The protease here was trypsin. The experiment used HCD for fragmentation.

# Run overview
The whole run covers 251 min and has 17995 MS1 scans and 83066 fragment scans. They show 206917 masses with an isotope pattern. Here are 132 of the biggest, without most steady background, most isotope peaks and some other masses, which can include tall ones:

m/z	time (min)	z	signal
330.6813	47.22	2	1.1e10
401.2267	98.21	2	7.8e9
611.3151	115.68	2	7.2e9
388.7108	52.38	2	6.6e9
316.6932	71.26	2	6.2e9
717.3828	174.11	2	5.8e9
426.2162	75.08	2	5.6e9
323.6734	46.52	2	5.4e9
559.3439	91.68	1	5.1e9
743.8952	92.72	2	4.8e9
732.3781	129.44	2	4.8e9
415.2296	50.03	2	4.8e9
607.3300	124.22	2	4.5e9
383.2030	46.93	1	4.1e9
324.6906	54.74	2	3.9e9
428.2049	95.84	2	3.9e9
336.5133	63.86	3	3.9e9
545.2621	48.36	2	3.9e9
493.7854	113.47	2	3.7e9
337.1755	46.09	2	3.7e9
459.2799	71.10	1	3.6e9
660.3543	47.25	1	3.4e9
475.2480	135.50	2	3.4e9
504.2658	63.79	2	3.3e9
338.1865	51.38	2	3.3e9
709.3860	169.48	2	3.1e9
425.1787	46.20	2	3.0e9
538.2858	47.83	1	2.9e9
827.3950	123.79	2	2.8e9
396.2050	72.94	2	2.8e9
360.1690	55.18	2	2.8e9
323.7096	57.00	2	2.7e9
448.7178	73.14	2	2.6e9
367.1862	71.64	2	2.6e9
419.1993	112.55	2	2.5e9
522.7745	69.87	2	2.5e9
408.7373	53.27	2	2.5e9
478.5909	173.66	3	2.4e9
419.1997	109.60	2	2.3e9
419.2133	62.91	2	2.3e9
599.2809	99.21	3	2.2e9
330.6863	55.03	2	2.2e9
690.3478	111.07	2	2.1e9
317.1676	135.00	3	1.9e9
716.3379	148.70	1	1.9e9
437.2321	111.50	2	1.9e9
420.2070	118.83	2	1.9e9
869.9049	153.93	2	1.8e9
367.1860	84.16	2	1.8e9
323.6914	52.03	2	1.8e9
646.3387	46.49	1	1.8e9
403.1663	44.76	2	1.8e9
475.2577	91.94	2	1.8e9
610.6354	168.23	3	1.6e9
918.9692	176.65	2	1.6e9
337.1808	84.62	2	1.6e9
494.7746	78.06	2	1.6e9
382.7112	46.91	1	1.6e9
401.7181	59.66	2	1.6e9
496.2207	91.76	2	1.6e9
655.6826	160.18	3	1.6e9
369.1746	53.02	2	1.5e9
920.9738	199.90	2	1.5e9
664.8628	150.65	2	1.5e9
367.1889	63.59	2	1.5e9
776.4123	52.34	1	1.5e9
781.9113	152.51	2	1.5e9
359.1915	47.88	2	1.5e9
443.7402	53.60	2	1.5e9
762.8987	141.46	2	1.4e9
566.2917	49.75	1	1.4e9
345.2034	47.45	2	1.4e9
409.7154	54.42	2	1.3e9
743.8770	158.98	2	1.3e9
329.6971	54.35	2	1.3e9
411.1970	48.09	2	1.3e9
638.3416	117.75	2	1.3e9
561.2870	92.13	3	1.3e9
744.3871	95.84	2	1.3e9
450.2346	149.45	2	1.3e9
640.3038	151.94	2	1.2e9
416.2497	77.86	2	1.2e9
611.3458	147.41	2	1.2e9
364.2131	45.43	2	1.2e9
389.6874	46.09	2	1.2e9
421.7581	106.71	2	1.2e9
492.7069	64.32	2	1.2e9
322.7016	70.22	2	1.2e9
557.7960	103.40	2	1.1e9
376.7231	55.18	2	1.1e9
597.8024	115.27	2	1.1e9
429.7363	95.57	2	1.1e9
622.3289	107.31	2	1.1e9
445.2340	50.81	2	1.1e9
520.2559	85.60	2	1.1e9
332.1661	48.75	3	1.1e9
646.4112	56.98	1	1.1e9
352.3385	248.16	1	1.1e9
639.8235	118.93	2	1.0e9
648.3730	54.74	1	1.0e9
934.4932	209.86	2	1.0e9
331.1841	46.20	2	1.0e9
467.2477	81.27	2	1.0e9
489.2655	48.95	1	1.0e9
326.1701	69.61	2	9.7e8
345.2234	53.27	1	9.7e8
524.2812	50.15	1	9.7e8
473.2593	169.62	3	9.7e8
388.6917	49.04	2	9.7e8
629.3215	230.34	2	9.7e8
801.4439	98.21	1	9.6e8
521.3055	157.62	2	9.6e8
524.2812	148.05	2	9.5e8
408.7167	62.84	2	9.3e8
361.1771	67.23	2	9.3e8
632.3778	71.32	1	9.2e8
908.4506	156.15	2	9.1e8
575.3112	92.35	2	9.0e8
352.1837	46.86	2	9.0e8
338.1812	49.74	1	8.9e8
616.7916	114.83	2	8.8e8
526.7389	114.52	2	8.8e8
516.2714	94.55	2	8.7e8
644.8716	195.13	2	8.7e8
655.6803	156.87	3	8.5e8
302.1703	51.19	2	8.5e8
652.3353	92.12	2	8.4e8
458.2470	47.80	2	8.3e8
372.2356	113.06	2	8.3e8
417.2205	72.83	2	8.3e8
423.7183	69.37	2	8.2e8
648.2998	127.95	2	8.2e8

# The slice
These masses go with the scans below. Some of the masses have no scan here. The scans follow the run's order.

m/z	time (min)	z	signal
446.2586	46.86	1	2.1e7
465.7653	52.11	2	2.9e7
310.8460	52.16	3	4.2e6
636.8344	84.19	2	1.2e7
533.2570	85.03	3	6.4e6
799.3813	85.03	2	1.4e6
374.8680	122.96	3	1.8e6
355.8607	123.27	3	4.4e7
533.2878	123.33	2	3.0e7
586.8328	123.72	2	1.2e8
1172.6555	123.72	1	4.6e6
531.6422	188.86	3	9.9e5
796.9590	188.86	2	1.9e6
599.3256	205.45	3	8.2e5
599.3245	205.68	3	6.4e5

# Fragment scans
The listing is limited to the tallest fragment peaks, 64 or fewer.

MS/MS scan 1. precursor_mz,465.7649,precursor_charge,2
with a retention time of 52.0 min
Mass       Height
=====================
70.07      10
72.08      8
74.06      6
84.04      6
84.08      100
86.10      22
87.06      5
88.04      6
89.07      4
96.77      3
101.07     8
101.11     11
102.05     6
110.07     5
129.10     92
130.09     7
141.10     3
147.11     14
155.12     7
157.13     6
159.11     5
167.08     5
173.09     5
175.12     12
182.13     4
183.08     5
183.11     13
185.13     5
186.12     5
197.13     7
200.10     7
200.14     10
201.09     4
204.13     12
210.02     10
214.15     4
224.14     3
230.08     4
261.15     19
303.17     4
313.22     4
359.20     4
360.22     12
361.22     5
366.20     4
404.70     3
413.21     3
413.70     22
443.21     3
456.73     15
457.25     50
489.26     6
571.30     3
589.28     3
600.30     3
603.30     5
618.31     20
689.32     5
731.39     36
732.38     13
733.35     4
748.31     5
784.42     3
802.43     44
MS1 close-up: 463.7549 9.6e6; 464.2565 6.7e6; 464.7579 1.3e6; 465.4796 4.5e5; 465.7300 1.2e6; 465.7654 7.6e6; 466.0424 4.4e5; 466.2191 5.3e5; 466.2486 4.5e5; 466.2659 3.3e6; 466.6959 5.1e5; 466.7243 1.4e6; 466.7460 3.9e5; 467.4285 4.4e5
Leading candidate: KAIEEVGGK 0.99
Fragment matches: imm(K-NH3) (84.08), y1-H2O (129.10), precursor-NH3^2 (457.25), y8 (802.43), y7 (731.39), imm(L/I) (86.10), y6 (618.31), y3 (261.15), y1 (147.11), b2-NH3 (183.11), y4 (360.22), y2 (204.13), a1 (101.11), b2 (200.14), imm(V) (72.08), y1-NH3 (130.09), int(AI-CO) (157.13), imm(E-H2O) (84.04), y5 (489.26), imm(E) (102.05), y2-H2O (186.12), int(AI) (185.13), b3 (313.22), b2-H2O (182.13), b8 (784.42), y6-H2O (600.30), int(AIEE) (443.21)

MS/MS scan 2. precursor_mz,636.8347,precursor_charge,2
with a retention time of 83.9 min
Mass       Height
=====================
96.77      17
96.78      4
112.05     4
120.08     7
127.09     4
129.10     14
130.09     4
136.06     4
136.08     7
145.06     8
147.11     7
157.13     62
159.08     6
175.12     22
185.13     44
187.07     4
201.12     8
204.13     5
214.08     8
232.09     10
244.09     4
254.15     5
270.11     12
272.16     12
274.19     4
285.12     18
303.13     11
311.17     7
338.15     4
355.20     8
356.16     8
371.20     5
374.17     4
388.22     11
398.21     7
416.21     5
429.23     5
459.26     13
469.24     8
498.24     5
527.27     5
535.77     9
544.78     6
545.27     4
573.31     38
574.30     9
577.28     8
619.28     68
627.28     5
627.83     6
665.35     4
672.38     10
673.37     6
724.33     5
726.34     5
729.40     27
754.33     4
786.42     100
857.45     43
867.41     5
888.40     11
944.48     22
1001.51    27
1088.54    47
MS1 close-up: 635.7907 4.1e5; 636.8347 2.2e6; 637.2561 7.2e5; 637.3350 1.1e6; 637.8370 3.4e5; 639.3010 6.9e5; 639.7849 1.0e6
Leading candidate: ALSGSAGGVNANVR 0.99
Fragment matches: y8 (786.42), a2 (157.13), y12 (1088.54), b2 (185.13), y9 (857.45), y5 (573.31), y7 (729.40), y11 (1001.51), y1 (175.12), y10 (944.48), y4 (459.26), b3 (272.16), int(SGSA) (303.13), y6 (672.38), int(SGS) (232.09), y12-H2O^2 (535.77), int(SGS-H2O) (214.08), int(LS) (201.12), int(SG) (145.06), b6-H2O (469.24), b5-H2O (398.21), b4-H2O (311.17), precursor-H2O^2 (627.83), int(SA) (159.08), y12^2 (544.78), b3-H2O (254.15), b5 (416.21), y9^2 (429.23), y2 (274.19)

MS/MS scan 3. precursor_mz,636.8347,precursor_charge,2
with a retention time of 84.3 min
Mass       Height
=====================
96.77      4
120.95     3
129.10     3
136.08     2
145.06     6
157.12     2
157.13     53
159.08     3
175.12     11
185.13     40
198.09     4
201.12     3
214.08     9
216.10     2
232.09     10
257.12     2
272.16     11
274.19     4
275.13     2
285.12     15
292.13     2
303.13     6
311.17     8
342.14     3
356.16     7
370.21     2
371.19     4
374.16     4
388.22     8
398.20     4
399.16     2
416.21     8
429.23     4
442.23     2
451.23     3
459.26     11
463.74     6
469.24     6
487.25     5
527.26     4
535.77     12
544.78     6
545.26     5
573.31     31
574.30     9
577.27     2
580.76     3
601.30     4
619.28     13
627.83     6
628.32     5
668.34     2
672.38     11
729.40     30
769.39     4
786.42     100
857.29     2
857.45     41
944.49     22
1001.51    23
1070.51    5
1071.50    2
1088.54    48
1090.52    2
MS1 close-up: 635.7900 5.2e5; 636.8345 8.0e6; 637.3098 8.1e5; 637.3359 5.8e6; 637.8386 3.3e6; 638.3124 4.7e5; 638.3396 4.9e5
The same precursor as scan 2 and at about the same time. Shared peaks include scan 2's y7, y8, y9, y9^2, y10, y11, y12 and y12^2.
Leading candidate: ALSGSAGGVNANVR 0.99
Fragment matches: y8 (786.42), a2 (157.13), y12 (1088.54), y9 (857.45), b2 (185.13), y5 (573.31), y7 (729.40), y11 (1001.51), y10 (944.49), y12-H2O^2 (535.77), b3 (272.16), y1 (175.12), y4 (459.26), y6 (672.38), int(SGS) (232.09), int(SGS-H2O) (214.08), y3 (388.22), b5 (416.21), b4-H2O (311.17), b6-H2O (469.24), int(SGSA) (303.13), y10-H2O^2 (463.74), y12^2 (544.78), int(SG) (145.06), precursor-H2O^2 (627.83), b6 (487.25), precursor-NH3^2 (628.32), y8-NH3 (769.39), b5-H2O (398.20), y9^2 (429.23), y2 (274.19), int(GSA-H2O) (198.09), int(LS) (201.12), int(SA) (159.08), y12-NH3 (1071.50), y4-NH3 (442.23), int(GSA) (216.10)

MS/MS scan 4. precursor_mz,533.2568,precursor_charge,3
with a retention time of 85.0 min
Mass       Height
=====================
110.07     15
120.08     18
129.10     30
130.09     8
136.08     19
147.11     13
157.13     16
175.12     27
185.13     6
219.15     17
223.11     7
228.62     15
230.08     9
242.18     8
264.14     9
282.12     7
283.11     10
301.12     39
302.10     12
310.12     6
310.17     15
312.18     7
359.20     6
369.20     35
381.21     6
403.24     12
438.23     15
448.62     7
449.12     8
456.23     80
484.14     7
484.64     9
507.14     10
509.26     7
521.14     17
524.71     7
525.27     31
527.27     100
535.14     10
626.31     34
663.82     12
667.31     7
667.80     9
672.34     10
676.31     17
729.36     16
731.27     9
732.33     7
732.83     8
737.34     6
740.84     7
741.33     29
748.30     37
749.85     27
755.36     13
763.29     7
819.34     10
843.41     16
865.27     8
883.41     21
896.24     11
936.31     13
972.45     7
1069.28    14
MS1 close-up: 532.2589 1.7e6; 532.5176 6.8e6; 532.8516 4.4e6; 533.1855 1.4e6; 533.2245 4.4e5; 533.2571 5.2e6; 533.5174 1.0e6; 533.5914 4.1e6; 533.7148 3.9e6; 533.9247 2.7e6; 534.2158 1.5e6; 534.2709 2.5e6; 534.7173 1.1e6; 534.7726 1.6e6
Leading candidate: VFRPGDGNETSGAYK 0.99
Fragment matches: y6 (626.31), y5 (525.27), y1-H2O (129.10), y14-NH3^2 (741.33), y14^2 (749.85), imm(Y) (136.08), imm(F) (120.08), a2 (219.15), y13^2 (676.31), b7 (729.36), b8 (843.41), y4 (438.23), y2 (310.17), y1 (147.11), y7 (755.36), b3 (403.24), b6 (672.34), y13-NH3^2 (667.80), int(GDG) (230.08), y1-NH3 (130.09), y14-H2O^2 (740.84), b9 (972.45), y13-H2O^2 (667.31), y3 (381.21), y7-H2O (737.34)

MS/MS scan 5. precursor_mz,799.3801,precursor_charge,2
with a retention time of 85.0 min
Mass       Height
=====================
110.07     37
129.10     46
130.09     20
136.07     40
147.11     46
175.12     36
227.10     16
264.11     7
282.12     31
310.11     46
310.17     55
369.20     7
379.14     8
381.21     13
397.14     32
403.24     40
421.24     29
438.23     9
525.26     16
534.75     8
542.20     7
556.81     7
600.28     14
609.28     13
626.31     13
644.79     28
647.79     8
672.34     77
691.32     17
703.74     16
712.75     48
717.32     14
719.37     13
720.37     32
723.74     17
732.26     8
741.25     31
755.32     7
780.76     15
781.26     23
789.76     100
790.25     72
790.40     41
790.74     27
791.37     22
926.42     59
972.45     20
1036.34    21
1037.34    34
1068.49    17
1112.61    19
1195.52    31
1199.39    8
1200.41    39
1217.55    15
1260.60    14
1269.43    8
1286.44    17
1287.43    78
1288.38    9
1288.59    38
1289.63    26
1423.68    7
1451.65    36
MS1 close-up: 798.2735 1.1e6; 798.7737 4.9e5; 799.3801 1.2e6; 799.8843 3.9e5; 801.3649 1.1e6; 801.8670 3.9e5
Same neutral mass as scan 4, in a different charge state and at about the same time. Recurring here: that scan's b6, b9, y1, y2, y3, y4, y5 and y6.
Leading candidate: VFRPGDGNETSGAYK 0.99
Fragment matches: b6 (672.34), y9 (926.42), y2 (310.17), y1-H2O (129.10), y1 (147.11), imm(Y) (136.07), b3 (403.24), b13 (1288.59), b14 (1451.65), y12 (1195.52), b13^2 (644.79), y1-NH3 (130.09), b9 (972.45), y5 (525.26), b12 (1217.55), b14-H2O^2 (717.32), a13 (1260.60), b12-H2O^2 (600.28), b12^2 (609.28), y3 (381.21), y6 (626.31), y4 (438.23)

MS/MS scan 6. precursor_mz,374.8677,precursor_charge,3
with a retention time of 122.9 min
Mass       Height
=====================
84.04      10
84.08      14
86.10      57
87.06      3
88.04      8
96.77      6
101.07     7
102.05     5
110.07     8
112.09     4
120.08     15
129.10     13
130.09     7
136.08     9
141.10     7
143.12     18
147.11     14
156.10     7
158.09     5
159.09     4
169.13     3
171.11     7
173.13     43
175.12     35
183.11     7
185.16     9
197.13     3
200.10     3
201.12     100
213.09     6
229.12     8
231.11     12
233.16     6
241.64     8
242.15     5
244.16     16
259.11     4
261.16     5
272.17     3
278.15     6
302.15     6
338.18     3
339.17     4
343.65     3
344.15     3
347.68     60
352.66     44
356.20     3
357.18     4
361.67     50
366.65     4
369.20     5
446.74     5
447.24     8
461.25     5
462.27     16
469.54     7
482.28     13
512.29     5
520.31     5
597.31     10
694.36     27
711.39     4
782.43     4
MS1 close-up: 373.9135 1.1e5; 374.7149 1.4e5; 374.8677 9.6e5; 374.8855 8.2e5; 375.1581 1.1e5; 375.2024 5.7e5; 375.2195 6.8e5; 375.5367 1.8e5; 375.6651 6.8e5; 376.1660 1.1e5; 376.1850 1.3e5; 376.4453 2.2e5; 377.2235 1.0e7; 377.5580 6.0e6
Leading candidate: DITVPDIH[+57.0215]R 0.75 or another sequence or form 0.25
Fragment matches: a2 (201.12), y5^2 (347.68), imm(L/I) (86.10), y1 (175.12), y5 (694.36), y3 (482.28), y4 (597.31), b2 (229.12), a1 (88.04), imm(H) (110.07), y3^2 (241.64), int(PD) (213.09), y1-NH3 (158.09), y2 (369.20), y5-NH3^2 (339.17), imm(R-NH3) (112.09), int(VP-CO) (169.13), int(VP) (197.13)

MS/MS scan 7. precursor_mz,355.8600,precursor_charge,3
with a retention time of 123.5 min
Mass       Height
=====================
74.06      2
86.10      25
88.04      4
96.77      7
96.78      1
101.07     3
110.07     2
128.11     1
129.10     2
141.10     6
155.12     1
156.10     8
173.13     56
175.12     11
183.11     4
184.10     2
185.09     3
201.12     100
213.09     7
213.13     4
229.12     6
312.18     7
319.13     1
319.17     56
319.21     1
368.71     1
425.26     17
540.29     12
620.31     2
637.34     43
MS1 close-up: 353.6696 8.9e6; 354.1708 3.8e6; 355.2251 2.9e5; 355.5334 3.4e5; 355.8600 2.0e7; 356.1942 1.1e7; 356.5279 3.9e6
Leading candidate: DITVPDIHR 0.99
Fragment matches: a2 (201.12), y5^2 (319.17), y5 (637.34), imm(L/I) (86.10), y3 (425.26), y4 (540.29), y1 (175.12), int(PD) (213.09), y2 (312.18), b2 (229.12), a1 (88.04), y3^2 (213.13), int(PD-CO) (185.09), imm(T) (74.06), y5-NH3 (620.31), imm(H) (110.07), y6^2 (368.71)

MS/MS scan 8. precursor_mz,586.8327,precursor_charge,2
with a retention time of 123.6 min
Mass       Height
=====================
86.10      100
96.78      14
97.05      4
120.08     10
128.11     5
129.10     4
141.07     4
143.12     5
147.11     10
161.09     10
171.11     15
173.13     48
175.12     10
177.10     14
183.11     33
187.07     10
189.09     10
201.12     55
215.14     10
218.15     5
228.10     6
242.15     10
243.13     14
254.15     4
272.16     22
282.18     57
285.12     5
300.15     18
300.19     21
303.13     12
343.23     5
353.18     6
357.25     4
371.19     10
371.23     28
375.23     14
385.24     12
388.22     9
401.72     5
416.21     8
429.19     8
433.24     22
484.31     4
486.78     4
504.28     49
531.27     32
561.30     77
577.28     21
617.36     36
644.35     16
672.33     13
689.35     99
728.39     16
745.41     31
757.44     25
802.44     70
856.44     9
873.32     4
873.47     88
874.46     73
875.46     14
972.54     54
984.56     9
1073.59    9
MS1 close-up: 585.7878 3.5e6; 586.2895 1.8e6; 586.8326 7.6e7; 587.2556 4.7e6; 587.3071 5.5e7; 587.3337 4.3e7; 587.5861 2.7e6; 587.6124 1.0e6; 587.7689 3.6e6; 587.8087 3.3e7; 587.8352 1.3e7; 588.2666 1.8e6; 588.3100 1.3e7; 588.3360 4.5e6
Leading candidate: VTVAIQGESLR 0.99
Fragment matches: imm(L/I) (86.10), y6 (689.35), y8 (873.47), y5 (561.30), y7 (802.44), b3-H2O (282.18), b2 (201.12), y9 (972.54), y4 (504.28), a2 (173.13), b2-H2O (183.11), b4 (371.23), int(TVA) (272.16), b3 (300.19), int(VA) (171.11), y3 (375.23), y6-NH3 (672.33), int(TVAI) (385.24), y1 (175.12), int(GE) (187.07), int(IQ) (242.15), y10 (1073.59), y7^2 (401.72), int(VA-CO) (143.12), a4 (343.23), int(TVA-H2O) (254.15), y9^2 (486.78), b5 (484.31)

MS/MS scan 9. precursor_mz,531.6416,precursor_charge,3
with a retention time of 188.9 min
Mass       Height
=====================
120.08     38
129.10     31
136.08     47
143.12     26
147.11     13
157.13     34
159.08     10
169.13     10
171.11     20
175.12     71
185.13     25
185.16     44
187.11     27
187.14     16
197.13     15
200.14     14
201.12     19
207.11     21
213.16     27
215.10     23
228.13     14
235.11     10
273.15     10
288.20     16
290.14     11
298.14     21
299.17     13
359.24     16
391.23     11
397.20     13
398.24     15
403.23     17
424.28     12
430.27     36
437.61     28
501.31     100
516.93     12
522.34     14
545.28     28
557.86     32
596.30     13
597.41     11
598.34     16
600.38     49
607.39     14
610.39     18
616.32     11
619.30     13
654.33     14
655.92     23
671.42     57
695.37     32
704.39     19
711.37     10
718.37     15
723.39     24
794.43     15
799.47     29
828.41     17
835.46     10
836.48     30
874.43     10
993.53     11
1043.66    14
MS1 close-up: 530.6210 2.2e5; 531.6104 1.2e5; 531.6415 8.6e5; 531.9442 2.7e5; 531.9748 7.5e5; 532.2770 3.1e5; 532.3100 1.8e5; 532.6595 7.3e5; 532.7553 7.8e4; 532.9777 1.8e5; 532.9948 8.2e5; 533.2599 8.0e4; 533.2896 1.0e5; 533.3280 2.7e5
Leading candidate: VIGQPEAVQAVAAAIR 0.99
Fragment matches: y5 (501.31), y1 (175.12), y7 (671.42), y6 (600.38), a2 (185.16), y4 (430.27), b7 (695.37), y8 (799.47), b2 (213.16), int(PEA) (298.14), y2 (288.20), y3 (359.24), y12^2 (598.34), b4 (398.24), b8 (794.43), int(IGQ) (299.17), int(PEAV) (397.20), int(PEAVQA) (596.30), b10 (993.53)

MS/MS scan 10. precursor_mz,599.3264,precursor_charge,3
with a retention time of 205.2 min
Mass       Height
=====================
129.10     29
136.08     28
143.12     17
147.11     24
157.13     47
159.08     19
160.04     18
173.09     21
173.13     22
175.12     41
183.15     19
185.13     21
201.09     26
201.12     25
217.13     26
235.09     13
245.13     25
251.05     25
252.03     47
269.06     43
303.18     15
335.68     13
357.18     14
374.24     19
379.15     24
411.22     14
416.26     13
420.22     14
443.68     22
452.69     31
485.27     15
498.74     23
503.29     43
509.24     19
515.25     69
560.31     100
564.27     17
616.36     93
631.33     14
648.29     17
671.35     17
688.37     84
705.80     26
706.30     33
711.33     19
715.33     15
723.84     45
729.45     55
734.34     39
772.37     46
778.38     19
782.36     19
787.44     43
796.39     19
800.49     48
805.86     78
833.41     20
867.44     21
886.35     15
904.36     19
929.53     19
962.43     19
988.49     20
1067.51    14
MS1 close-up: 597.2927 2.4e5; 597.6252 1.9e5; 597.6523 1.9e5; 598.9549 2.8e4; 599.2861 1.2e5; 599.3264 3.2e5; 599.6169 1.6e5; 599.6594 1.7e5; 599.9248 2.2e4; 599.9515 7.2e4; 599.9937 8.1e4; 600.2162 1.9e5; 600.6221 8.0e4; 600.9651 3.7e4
Leading candidate: FGK[+57.0215]ASFTAEALLENLK 0.55 or [+57.0215]-FGKASFTAEALLENLK 0.05 or another sequence or form 0.40
The site of the modification is ambiguous.
Fragment matches, assuming the first: y5 (616.36), y6 (729.45), y7 (800.49), y14-H2O^2 (787.44), y1-H2O (129.10), y1 (147.11), b9^2 (498.74), b8 (867.44), b7-H2O (778.38), y8 (929.53), b7 (796.39), y3 (374.24), y4-H2O (485.27), b10 (1067.51), int(LEN) (357.18)

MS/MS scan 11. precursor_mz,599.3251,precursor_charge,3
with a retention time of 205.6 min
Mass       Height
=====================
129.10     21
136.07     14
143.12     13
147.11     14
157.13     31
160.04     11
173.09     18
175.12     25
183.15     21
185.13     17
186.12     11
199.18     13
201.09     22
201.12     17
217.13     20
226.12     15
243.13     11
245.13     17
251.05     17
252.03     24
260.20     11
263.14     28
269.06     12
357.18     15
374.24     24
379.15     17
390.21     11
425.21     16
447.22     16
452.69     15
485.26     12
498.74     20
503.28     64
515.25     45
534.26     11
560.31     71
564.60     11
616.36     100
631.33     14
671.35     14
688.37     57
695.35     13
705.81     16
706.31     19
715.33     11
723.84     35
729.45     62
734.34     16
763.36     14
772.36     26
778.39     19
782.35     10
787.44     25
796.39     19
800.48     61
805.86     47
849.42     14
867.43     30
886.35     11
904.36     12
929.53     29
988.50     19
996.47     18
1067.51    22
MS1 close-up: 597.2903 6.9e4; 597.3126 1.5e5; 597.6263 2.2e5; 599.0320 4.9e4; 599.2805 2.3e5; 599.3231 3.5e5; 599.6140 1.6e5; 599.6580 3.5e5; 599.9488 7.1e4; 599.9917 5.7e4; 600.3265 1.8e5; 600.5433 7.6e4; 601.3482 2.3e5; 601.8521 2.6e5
Leading candidate: FGK[+57.0215]ASFTAEALLENLK 0.60 or [+57.0215]-FGKASFTAEALLENLK 0.10 or another sequence or form 0.30
The site of the modification is ambiguous.
Fragment matches, assuming the first: y5 (616.36), y4 (503.28), y6 (729.45), y7 (800.48), b8 (867.43), y8 (929.53), y3 (374.24), b10 (1067.51), y1-H2O (129.10), b9^2 (498.74), b7 (796.39), b7-H2O (778.39), b9 (996.47), b8-H2O^2 (425.21), int(LEN) (357.18), b8-H2O (849.42), y1 (147.11), b6 (695.35), b3 (390.21), y2 (260.20), b10^2 (534.26)

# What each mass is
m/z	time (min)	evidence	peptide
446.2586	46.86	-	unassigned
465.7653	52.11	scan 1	KAIEEVGGK
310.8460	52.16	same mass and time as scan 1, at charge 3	KAIEEVGGK
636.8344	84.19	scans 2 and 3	ALSGSAGGVNANVR
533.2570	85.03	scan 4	VFRPGDGNETSGAYK
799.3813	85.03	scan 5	VFRPGDGNETSGAYK
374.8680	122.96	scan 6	DITVPDIH[+57.0215]R (uncertain)
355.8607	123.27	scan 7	DITVPDIHR
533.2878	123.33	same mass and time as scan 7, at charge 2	DITVPDIHR
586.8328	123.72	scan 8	VTVAIQGESLR
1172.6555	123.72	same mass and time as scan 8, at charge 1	VTVAIQGESLR
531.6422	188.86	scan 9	VIGQPEAVQAVAAAIR
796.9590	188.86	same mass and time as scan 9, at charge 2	VIGQPEAVQAVAAAIR
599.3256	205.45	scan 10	FGK[+57.0215]ASFTAEALLENLK (uncertain)
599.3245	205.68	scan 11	FGK[+57.0215]ASFTAEALLENLK (uncertain)